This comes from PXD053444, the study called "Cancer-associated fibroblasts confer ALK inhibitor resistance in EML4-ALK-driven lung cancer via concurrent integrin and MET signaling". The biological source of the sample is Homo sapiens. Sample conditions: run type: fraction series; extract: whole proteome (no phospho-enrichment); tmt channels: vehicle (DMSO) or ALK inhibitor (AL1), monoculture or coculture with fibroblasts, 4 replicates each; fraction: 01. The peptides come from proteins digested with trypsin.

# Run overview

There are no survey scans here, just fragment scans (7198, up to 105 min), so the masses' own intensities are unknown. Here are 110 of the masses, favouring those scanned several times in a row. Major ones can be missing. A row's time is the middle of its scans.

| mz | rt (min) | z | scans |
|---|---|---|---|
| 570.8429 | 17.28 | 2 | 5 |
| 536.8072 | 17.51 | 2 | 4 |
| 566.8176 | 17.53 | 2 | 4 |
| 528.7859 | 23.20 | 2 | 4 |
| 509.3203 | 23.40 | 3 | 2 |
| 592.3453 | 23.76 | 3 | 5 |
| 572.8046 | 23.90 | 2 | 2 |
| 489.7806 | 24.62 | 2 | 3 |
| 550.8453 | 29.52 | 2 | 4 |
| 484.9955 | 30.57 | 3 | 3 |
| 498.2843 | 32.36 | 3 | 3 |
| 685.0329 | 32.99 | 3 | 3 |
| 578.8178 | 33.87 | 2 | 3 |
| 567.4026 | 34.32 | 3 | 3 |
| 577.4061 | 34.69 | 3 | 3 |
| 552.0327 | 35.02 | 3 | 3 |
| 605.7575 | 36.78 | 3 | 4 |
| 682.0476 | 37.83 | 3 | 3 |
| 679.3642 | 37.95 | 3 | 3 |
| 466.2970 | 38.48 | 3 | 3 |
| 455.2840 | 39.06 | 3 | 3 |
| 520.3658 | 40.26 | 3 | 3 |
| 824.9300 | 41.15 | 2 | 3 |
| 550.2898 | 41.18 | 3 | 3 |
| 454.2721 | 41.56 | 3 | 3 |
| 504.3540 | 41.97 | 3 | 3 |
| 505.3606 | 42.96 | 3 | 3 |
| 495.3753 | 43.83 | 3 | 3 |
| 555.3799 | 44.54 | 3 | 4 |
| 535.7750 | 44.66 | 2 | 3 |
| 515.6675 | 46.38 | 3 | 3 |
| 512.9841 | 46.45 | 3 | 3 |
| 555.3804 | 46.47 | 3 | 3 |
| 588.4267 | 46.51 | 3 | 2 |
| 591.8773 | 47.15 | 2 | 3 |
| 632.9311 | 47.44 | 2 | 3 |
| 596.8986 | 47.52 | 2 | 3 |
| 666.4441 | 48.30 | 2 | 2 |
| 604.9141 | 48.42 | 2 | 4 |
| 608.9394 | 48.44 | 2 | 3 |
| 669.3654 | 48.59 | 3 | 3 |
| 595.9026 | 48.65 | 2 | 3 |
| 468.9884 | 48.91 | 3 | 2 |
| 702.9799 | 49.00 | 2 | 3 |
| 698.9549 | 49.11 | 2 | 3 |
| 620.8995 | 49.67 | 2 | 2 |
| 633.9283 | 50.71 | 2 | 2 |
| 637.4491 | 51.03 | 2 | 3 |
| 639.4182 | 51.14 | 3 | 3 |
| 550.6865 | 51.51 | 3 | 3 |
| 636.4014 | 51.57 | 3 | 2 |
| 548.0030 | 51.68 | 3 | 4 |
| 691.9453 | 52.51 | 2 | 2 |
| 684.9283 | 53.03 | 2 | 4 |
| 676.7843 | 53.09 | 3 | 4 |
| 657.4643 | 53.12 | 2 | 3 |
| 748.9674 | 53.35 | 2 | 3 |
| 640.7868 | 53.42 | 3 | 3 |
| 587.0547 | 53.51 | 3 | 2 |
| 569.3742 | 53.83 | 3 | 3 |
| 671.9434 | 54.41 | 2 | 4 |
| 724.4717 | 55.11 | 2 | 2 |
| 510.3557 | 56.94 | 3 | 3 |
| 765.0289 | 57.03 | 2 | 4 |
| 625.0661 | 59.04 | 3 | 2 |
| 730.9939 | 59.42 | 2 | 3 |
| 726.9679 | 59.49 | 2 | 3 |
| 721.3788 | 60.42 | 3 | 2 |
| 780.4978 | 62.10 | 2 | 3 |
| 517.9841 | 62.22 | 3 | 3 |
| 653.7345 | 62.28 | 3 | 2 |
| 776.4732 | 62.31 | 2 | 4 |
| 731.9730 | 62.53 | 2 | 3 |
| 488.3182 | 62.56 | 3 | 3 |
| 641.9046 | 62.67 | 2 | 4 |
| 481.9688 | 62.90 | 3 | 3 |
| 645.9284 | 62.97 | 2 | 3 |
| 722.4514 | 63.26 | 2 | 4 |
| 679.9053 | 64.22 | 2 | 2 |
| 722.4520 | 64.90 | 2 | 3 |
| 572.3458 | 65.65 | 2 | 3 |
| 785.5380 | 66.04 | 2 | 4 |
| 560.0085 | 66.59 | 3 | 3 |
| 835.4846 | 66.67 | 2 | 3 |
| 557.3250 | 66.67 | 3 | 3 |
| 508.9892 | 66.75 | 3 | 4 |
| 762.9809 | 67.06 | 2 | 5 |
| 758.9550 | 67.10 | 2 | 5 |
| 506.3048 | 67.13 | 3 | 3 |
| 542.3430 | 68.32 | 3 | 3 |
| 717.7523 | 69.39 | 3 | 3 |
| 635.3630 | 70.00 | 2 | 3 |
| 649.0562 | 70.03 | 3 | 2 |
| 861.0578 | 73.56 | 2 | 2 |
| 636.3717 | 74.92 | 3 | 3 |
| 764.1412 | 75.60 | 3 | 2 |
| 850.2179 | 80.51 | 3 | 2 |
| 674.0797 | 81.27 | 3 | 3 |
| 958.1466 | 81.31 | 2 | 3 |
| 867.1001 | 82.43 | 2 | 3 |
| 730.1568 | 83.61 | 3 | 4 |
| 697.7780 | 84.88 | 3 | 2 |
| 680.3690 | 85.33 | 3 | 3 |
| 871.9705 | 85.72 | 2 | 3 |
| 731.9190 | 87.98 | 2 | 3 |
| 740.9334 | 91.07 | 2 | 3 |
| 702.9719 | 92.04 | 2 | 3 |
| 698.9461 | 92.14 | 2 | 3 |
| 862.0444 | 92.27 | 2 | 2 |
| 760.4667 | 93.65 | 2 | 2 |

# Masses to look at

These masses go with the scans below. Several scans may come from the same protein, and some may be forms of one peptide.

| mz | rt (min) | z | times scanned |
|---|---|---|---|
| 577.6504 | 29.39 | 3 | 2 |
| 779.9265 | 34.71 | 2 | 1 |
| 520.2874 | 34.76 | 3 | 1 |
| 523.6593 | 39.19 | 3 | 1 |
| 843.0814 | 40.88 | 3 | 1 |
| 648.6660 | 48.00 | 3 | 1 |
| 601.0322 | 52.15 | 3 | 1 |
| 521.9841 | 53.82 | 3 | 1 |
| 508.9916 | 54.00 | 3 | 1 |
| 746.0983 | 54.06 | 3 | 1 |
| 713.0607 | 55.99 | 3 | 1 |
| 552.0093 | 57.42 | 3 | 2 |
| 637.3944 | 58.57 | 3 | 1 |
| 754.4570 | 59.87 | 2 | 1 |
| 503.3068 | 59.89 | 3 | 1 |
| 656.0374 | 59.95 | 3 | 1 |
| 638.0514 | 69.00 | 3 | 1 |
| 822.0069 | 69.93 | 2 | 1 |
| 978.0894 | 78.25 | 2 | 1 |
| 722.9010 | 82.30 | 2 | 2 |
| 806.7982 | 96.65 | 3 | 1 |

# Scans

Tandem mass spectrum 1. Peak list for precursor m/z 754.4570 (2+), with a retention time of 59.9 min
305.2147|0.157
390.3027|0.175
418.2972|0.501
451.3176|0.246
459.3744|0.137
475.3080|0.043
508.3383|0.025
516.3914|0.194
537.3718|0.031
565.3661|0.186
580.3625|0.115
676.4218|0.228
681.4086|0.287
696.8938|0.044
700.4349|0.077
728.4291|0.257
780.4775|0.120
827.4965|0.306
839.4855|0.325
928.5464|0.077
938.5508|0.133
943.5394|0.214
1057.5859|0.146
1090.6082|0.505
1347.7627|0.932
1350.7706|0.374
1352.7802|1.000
Ranked matches:
#1 [+304.2071]-IFYVTEK[+304.2071] (very strong)
Protein: Cytoplasmic phosphatidylinositol transfer protein 1 (PITPNC1, Q9UKF7)
Interpreted peaks: 305.2147 = whole tag; 390.3027 = a(1); 418.2972 = b(1); 451.3176 = y(1); 537.3718 = a(2); 565.3661 = b(2); 580.3625 = y(2); 681.4086 = y(3); 700.4349 = a(3); 728.4291 = b(3); 780.4775 = y(4); 827.4965 = b(4); 928.5464 = b(5); 943.5394 = y(5); 1057.5859 = b(6); 1090.6082 = y(6)

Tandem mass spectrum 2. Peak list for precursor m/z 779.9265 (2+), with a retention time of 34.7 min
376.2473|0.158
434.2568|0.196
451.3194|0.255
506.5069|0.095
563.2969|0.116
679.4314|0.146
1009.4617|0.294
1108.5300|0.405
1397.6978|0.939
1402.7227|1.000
Ranked matches:
#1 [+304.2071]-EESTEEVK[+304.2071] (very strong)
Protein: Peptidyl-prolyl cis-trans isomerase FKBP7 (FKBP7, Q9Y680)
Interpreted peaks: 434.2568 = b(1); 451.3194 = y(1); 563.2969 = b(2); 679.4314 = y(3); 1009.4617 = b(6); 1108.5300 = b(7)

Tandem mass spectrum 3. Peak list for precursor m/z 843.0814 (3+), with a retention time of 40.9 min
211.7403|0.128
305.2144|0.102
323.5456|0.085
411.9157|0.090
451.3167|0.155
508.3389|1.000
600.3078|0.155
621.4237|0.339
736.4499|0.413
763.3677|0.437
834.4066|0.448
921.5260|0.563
Ranked matches:
#1 RDSLGAYASQDANEQGQDLGK[+304.2071] (strong)
Protein: 182 kDa tankyrase-1-binding protein (TNKS1BP1, Q9C0C2)
Interpreted peaks: 305.2144 = whole tag; 451.3167 = y(1); 508.3389 = y(2); 600.3078 = b(6); 621.4237 = y(3); 736.4499 = y(4); 763.3677 = b(7); 834.4066 = b(8); 921.5260 = y(6)

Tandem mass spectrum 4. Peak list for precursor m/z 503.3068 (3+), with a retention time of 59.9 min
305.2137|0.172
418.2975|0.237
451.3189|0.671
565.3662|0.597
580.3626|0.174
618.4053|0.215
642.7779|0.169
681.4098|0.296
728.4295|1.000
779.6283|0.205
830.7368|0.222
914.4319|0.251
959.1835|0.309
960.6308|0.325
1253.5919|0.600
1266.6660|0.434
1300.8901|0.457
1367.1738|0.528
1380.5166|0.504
The same neutral mass as scan 1, at another charge and at about the same time. Shared peaks include that scan's b(1), b(2), b(3), y(1), y(2) and y(3).
Ranked matches:
#1 [+304.2071]-IFYVTEK[+304.2071] (very strong)
Protein: Cytoplasmic phosphatidylinositol transfer protein 1 (PITPNC1, Q9UKF7)
Interpreted peaks: 305.2137 = whole tag; 418.2975 = b(1); 451.3189 = y(1); 565.3662 = b(2); 580.3626 = y(2); 681.4098 = y(3); 728.4295 = b(3)

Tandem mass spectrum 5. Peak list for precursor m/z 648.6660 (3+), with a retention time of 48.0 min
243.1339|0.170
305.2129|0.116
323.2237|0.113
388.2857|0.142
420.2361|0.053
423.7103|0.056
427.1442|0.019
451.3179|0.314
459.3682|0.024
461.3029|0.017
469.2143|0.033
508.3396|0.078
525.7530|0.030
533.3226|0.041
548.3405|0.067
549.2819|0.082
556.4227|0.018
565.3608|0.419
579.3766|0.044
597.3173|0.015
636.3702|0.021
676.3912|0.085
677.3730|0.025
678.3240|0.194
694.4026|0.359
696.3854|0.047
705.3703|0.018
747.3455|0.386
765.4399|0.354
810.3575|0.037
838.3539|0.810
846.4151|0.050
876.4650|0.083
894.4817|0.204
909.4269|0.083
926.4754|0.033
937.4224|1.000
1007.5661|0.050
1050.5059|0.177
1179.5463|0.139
Ranked matches:
#1 [+304.2071]-DEEC[+57.0215]VLEAENK[+304.2071] (very strong)
Protein: B-cell receptor-associated protein 29 (BCAP29, Q9UHQ4)
Interpreted peaks: 243.1339 = int LE; 305.2129 = whole tag; 420.2361 = b(1); 451.3179 = y(1); 549.2819 = b(2); 565.3608 = y(2); 676.3912 = y(3)-H2O; 677.3730 = y(3)-NH3; 678.3240 = b(3); 694.4026 = y(3); 765.4399 = y(4); 810.3575 = a(4); 838.3539 = b(4); 876.4650 = y(5)-H2O; 894.4817 = y(5); 909.4269 = a(5); 937.4224 = b(5); 1007.5661 = y(6); 1050.5059 = b(6); 1179.5463 = b(7)

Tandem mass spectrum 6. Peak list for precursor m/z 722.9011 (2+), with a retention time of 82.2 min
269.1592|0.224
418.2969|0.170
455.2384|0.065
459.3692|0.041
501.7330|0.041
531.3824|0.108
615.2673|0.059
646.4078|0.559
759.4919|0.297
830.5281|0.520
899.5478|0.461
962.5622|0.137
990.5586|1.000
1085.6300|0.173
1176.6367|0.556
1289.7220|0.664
Ranked matches:
#1 [+304.2071]-LLDIAC[+57.0215]WIH (very strong)
Protein: Cathepsin D (CTSD, P07339)
Interpreted peaks: 269.1592 = y(2); 418.2969 = b(1); 455.2384 = y(3); 531.3824 = b(2); 615.2673 = y(4); 646.4078 = b(3); 759.4919 = b(4); 830.5281 = b(5); 962.5622 = a(6); 990.5586 = b(6); 1176.6367 = b(7); 1289.7220 = b(8)

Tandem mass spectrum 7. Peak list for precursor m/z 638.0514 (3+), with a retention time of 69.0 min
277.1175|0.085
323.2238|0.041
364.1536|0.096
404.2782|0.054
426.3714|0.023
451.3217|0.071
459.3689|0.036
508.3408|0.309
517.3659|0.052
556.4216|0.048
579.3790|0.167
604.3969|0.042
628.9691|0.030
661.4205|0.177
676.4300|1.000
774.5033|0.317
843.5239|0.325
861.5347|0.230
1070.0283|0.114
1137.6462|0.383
Ranked matches:
#1 [+304.2071]-VLSGISFEVPAGK[+304.2071] (very strong)
Protein: Iron-sulfur clusters transporter ABCB7, mitochondrial (ABCB7, O75027)
Interpreted peaks: 277.1175 = int FE; 404.2782 = b(1); 451.3217 = y(1); 508.3408 = y(2); 517.3659 = b(2); 579.3790 = y(3); 604.3969 = b(3); 661.4205 = b(4); 676.4300 = y(4); 774.5033 = b(5); 843.5239 = b(6)-H2O; 861.5347 = b(6); 1137.6462 = b(8)

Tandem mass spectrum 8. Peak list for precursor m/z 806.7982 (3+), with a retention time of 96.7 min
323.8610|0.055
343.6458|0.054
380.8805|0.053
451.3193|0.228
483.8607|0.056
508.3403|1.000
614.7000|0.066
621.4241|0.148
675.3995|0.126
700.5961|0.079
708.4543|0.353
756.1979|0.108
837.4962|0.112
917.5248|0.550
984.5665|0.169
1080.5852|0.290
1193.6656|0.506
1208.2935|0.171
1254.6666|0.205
Ranked matches:
#1 [+304.2071]-ELQLEYLLGAFESLGK[+304.2071] (very strong)
Protein: Proteasome adapter and scaffold protein ECM29 (ECPAS, Q5VYK3)
Interpreted peaks: 451.3193 = y(1); 508.3403 = y(2); 621.4241 = y(3); 675.3995 = b(3); 708.4543 = y(4); 837.4962 = y(5); 917.5248 = b(5); 984.5665 = y(6); 1080.5852 = b(6); 1193.6656 = b(7)

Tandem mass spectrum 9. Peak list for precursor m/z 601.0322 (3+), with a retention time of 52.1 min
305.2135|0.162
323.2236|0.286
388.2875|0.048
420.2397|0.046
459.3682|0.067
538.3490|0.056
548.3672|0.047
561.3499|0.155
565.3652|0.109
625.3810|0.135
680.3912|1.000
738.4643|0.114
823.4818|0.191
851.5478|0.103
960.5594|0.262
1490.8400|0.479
Ranked matches:
#1 [+304.2071]-FIDNRIISSK[+304.2071] (very strong)
Protein: Phospholipid-transporting ATPase IF (ATP11B, Q9Y2G3)
Interpreted peaks: 305.2135 = whole tag; 538.3490 = y(2); 561.3499 = y(7)(2+); 565.3652 = b(2); 625.3810 = y(3); 680.3912 = b(3); 738.4643 = y(4); 851.5478 = y(5)

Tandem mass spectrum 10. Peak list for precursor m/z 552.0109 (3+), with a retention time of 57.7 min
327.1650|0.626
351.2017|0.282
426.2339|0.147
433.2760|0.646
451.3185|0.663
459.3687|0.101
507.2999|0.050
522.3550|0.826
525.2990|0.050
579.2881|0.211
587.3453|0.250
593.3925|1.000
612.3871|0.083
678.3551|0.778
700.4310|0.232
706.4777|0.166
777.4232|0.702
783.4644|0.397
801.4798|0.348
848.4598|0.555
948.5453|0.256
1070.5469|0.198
Ranked matches:
#1 [+304.2071]-QPGITFIAAK[+304.2071] (very strong)
Protein: Cathepsin D (CTSD, P07339)
Interpreted peaks: 433.2760 = b(1); 451.3185 = y(1); 522.3550 = y(2); 587.3453 = b(3); 593.3925 = y(3); 700.4310 = b(4); 706.4777 = y(4); 783.4644 = b(5)-H2O; 801.4798 = b(5); 948.5453 = b(6)

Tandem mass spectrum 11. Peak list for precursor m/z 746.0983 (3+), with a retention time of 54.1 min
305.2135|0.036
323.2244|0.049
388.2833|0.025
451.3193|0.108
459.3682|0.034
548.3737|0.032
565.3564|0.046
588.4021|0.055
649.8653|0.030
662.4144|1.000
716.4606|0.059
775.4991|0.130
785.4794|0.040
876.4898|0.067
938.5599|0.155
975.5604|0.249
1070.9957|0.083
Ranked matches:
#1 [+304.2071]-ALVQC[+57.0215]VHSVYIPNK[+304.2071] (very strong)
Protein: Spermatogenesis-associated protein 20 (SPATA20, Q8TB22)
Interpreted peaks: 305.2135 = whole tag; 451.3193 = y(1); 565.3564 = y(2); 588.4021 = b(3); 649.8653 = b(9)(2+); 662.4144 = y(3); 716.4606 = b(4); 775.4991 = y(4); 876.4898 = b(5); 938.5599 = y(5); 975.5604 = b(6)

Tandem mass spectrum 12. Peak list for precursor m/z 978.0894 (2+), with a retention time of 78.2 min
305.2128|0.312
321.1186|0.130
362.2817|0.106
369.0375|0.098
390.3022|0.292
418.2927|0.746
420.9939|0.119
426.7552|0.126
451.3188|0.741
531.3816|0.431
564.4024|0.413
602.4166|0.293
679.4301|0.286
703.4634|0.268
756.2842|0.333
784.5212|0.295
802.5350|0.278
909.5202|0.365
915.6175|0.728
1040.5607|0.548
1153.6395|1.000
Ranked matches:
#1 [+304.2071]-IIATVLMTEDIK[+304.2071] (very strong)
Protein: Eukaryotic translation initiation factor 4 gamma 1 (EIF4G1, Q04637)
Interpreted peaks: 305.2128 = whole tag; 390.3022 = a(1); 418.2927 = b(1); 451.3188 = y(1); 531.3816 = b(2); 564.4024 = y(2); 602.4166 = b(3); 679.4301 = y(3); 703.4634 = b(4); 784.5212 = b(5)-H2O; 802.5350 = b(5); 909.5202 = y(5); 915.6175 = b(6); 1040.5607 = y(6); 1153.6395 = y(7)

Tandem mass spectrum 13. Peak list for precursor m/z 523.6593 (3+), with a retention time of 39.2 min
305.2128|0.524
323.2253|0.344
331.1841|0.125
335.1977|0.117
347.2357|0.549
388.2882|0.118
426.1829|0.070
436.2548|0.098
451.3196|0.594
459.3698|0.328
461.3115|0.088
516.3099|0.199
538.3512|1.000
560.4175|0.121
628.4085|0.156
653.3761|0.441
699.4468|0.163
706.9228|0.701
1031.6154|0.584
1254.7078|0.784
Ranked matches:
#1 [+304.2071]-RALASIDSK[+304.2071] (very strong)
Protein: Vinculin (VCL, P18206)
Interpreted peaks: 305.2128 = whole tag; 323.2253 = b(3)(2+); 451.3196 = y(1); 461.3115 = b(1); 516.3099 = b(7)(2+); 538.3512 = y(2); 628.4085 = b(3)-NH3; 653.3761 = y(3); 699.4468 = b(4)-NH3; 1031.6154 = b(7)

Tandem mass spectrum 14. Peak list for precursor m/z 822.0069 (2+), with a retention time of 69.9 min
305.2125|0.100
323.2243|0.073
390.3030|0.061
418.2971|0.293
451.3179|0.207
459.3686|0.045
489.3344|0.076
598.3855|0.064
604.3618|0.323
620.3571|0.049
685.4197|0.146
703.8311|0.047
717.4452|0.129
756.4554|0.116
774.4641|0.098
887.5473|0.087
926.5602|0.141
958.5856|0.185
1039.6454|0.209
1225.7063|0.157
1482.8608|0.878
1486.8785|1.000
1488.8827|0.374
Ranked matches:
#1 [+304.2071]-IADLGLASFK[+304.2071] (very strong)
Protein: Receptor-interacting serine/threonine-protein kinase 1 (RIPK1, Q13546)
Interpreted peaks: 305.2125 = whole tag; 390.3030 = a(1); 418.2971 = b(1); 451.3179 = y(1); 489.3344 = b(2); 598.3855 = y(2); 604.3618 = b(3); 685.4197 = y(3); 717.4452 = b(4); 756.4554 = y(4); 774.4641 = b(5); 887.5473 = b(6); 926.5602 = y(6); 958.5856 = b(7); 1039.6454 = y(7); 1225.7063 = y(9)

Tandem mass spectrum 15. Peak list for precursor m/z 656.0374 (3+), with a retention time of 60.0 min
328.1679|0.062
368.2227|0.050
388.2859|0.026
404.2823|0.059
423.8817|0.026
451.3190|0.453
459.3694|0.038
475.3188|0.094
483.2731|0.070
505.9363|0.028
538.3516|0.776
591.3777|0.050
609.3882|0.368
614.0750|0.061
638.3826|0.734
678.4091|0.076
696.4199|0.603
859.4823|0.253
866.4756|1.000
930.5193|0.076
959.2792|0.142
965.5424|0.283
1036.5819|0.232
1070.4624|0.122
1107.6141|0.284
Ranked matches:
#1 [+304.2071]-VAYPMVAAYSASK[+304.2071] (very strong)
Protein: 11-beta-hydroxysteroid dehydrogenase 1 (HSD11B1, P28845)
Interpreted peaks: 328.1679 = int PMV; 404.2823 = b(1); 451.3190 = y(1); 475.3188 = b(2); 538.3516 = y(2); 591.3777 = y(3)-H2O; 609.3882 = y(3); 638.3826 = b(3); 678.4091 = y(4)-H2O; 696.4199 = y(4); 859.4823 = y(5); 866.4756 = b(5); 930.5193 = y(6); 965.5424 = b(6); 1036.5819 = b(7); 1107.6141 = b(8)

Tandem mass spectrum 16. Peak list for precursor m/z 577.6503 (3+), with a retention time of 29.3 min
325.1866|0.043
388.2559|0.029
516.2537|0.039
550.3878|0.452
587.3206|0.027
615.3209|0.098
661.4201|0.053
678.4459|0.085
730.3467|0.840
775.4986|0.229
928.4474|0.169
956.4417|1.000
Ranked matches:
#1 NRSSAVDPEPQVK[+304.2071] (very strong)
Protein: Heterochromatin protein 1-binding protein 3 (HP1BP3, Q5SSJ5)
Interpreted peaks: 325.1866 = int PQV; 388.2559 = y(4)(2+); 516.2537 = b(5); 550.3878 = y(2); 615.3209 = b(6); 661.4201 = y(3)-NH3; 678.4459 = y(3); 730.3467 = b(7); 775.4986 = y(4); 928.4474 = a(9); 956.4417 = b(9)

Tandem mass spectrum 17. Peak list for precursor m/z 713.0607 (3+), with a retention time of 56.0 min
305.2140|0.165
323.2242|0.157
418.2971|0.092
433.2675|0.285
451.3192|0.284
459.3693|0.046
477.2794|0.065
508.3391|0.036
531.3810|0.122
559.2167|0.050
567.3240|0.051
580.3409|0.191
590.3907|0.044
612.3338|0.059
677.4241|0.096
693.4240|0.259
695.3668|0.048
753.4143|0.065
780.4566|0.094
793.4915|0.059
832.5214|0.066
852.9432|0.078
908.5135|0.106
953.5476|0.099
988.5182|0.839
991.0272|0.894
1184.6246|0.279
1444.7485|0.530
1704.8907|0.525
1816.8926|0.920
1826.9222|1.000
Ranked matches:
#1 [+304.2071]-QFLSQFEMQSRK[+304.2071] (very strong)
Protein: Cleavage and polyadenylation specificity factor subunit 6 (CPSF6, Q16630)
Interpreted peaks: 305.2140 = whole tag; 433.2675 = b(1); 451.3192 = y(1); 477.2794 = y(5)(2+); 580.3409 = b(2); 590.3907 = y(2)-NH3; 677.4241 = y(3)-NH3; 693.4240 = b(3); 780.4566 = b(4); 908.5135 = b(5); 953.5476 = y(5); 1184.6246 = b(7); 1444.7485 = y(9); 1704.8907 = y(11)

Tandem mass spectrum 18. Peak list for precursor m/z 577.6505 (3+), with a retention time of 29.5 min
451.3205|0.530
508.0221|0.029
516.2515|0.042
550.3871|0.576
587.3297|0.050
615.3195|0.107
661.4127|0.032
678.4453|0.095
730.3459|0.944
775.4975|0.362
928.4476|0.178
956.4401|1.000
The same precursor as scan 16 and at about the same time. The peaks in common include scan 16's b(5), b(6), b(7), b(9), y(2), y(3) and y(4).
Ranked matches:
#1 NRSSAVDPEPQVK[+304.2071] (very strong)
Protein: Heterochromatin protein 1-binding protein 3 (HP1BP3, Q5SSJ5)
Interpreted peaks: 451.3205 = y(1); 516.2515 = b(5); 550.3871 = y(2); 615.3195 = b(6); 661.4127 = y(3)-NH3; 678.4453 = y(3); 730.3459 = b(7); 775.4975 = y(4); 928.4476 = a(9); 956.4401 = b(9)

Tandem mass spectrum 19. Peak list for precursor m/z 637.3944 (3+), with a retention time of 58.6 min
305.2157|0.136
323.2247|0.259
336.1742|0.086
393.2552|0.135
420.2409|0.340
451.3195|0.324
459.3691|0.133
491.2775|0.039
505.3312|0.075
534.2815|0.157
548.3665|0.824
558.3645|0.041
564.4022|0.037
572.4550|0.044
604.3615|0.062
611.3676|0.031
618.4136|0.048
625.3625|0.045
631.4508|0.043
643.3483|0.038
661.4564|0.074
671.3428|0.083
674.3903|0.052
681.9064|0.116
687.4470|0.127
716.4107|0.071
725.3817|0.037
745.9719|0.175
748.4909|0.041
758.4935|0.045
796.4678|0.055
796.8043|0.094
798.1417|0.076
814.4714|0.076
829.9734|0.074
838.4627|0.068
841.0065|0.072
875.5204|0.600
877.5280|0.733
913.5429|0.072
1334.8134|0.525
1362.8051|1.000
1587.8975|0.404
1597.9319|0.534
Ranked matches:
#1 [+304.2071]-DALARVYGVIPK[+304.2071] (very strong)
Protein: Ribonuclease T2 (RNASET2, O00584)
Interpreted peaks: 305.2157 = whole tag; 420.2409 = b(1); 451.3195 = y(1); 491.2775 = b(2); 548.3665 = y(2); 604.3615 = b(3); 625.3625 = b(9)(2+); 661.4564 = y(3); 681.9064 = b(10)(2+); 745.9719 = y(11)(2+); 814.4714 = b(5)-NH3; 913.5429 = b(6)-NH3; 1334.8134 = a(10); 1362.8051 = b(10)

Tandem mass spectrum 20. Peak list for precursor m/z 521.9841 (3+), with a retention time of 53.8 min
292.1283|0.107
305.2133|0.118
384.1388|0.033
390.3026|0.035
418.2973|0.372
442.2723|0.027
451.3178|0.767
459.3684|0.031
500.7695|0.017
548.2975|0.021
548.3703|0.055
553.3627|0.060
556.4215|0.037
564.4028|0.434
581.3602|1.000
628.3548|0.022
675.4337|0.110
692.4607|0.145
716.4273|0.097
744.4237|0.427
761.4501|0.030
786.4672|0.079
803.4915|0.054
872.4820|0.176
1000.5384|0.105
Ranked matches:
#1 [+304.2071]-LYYQQLK[+304.2071] (very strong)
Protein: Ubiquitin carboxyl-terminal hydrolase 7 (USP7, Q93009)
Interpreted peaks: 292.1283 = int YQ; 305.2133 = whole tag; 390.3026 = a(1); 418.2973 = b(1); 451.3178 = y(1); 553.3627 = a(2); 564.4028 = y(2); 581.3602 = b(2); 675.4337 = y(3)-NH3; 692.4607 = y(3); 716.4273 = a(3); 744.4237 = b(3); 803.4915 = y(4)-NH3; 872.4820 = b(4); 1000.5384 = b(5)

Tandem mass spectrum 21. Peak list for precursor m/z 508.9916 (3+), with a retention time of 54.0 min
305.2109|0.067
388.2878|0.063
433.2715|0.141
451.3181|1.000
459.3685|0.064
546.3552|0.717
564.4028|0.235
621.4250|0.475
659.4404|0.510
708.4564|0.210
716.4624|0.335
Ranked matches:
#1 [+304.2071]-GALLGTSGLK[+304.2071] (very strong)
Protein: Death-associated protein kinase 3 (DAPK3, O43293)
Interpreted peaks: 433.2715 = b(2); 451.3181 = y(1); 546.3552 = b(3); 564.4028 = y(2); 621.4250 = y(3); 659.4404 = b(4); 708.4564 = y(4); 716.4624 = b(5)

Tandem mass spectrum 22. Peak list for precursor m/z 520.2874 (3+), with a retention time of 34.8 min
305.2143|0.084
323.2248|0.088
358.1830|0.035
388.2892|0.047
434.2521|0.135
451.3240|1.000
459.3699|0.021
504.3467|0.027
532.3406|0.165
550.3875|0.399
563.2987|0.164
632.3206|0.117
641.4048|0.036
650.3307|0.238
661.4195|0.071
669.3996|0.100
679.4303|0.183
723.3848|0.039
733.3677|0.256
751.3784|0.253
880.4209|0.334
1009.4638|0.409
The same neutral mass as scan 2, in a different charge state and at about the same time. The peaks in common include that scan's b(1), b(2), b(6), y(1) and y(3).
Ranked matches:
#1 [+304.2071]-EESTEEVK[+304.2071] (very strong)
Protein: Peptidyl-prolyl cis-trans isomerase FKBP7 (FKBP7, Q9Y680)
Interpreted peaks: 305.2143 = whole tag; 434.2521 = b(1); 451.3240 = y(1); 550.3875 = y(2); 563.2987 = b(2); 632.3206 = b(3)-H2O; 650.3307 = b(3); 661.4195 = y(3)-H2O; 679.4303 = y(3); 723.3848 = a(4); 733.3677 = b(4)-H2O; 751.3784 = b(4); 880.4209 = b(5); 1009.4638 = b(6)

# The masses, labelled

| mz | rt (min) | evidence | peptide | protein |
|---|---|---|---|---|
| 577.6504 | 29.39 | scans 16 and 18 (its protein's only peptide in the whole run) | NRSSAVDPEPQVK[+304.2071] | HP1BP3 (rests on one peptide) |
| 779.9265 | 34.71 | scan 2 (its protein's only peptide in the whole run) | [+304.2071]-EESTEEVK[+304.2071] | FKBP7 (rests on one peptide) |
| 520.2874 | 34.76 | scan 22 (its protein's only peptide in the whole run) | [+304.2071]-EESTEEVK[+304.2071] | FKBP7 (rests on one peptide) |
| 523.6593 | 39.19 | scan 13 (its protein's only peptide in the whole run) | [+304.2071]-RALASIDSK[+304.2071] | VCL (rests on one peptide) |
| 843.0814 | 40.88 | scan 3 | RDSLGAYASQDANEQGQDLGK[+304.2071] | TNKS1BP1 |
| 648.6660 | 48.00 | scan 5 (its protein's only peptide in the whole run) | [+304.2071]-DEEC[+57.0215]VLEAENK[+304.2071] | BCAP29 (rests on one peptide) |
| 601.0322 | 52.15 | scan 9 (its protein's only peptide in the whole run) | [+304.2071]-FIDNRIISSK[+304.2071] | ATP11B (rests on one peptide) |
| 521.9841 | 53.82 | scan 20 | [+304.2071]-LYYQQLK[+304.2071] | USP7 |
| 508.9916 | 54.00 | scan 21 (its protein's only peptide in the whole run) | [+304.2071]-GALLGTSGLK[+304.2071] | DAPK3 (rests on one peptide) |
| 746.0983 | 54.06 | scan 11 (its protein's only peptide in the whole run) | [+304.2071]-ALVQC[+57.0215]VHSVYIPNK[+304.2071] | SPATA20 (rests on one peptide) |
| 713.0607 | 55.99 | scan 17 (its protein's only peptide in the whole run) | [+304.2071]-QFLSQFEMQSRK[+304.2071] | CPSF6 (rests on one peptide) |
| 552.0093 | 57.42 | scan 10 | [+304.2071]-QPGITFIAAK[+304.2071] | CTSD |
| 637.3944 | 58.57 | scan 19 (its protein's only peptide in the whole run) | [+304.2071]-DALARVYGVIPK[+304.2071] | RNASET2 (rests on one peptide) |
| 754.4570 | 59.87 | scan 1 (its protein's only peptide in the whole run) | [+304.2071]-IFYVTEK[+304.2071] | PITPNC1 (rests on one peptide) |
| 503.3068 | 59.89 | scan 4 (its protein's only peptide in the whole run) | [+304.2071]-IFYVTEK[+304.2071] | PITPNC1 (rests on one peptide) |
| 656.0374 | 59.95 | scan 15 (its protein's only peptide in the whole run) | [+304.2071]-VAYPMVAAYSASK[+304.2071] | HSD11B1 (rests on one peptide) |
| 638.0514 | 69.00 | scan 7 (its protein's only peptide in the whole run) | [+304.2071]-VLSGISFEVPAGK[+304.2071] | ABCB7 (rests on one peptide) |
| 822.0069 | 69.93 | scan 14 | [+304.2071]-IADLGLASFK[+304.2071] | RIPK1 |
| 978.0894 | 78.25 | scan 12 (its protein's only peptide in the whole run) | [+304.2071]-IIATVLMTEDIK[+304.2071] | EIF4G1 (rests on one peptide) |
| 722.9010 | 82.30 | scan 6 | [+304.2071]-LLDIAC[+57.0215]WIH | CTSD |
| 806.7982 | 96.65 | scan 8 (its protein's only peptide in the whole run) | [+304.2071]-ELQLEYLLGAFESLGK[+304.2071] | ECPAS (rests on one peptide) |

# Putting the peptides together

- Scans 6 and 10: 2 peptides of Cathepsin D (CTSD, P07339). These scans cover residues 112-120 and 185-194 of its 412 residues.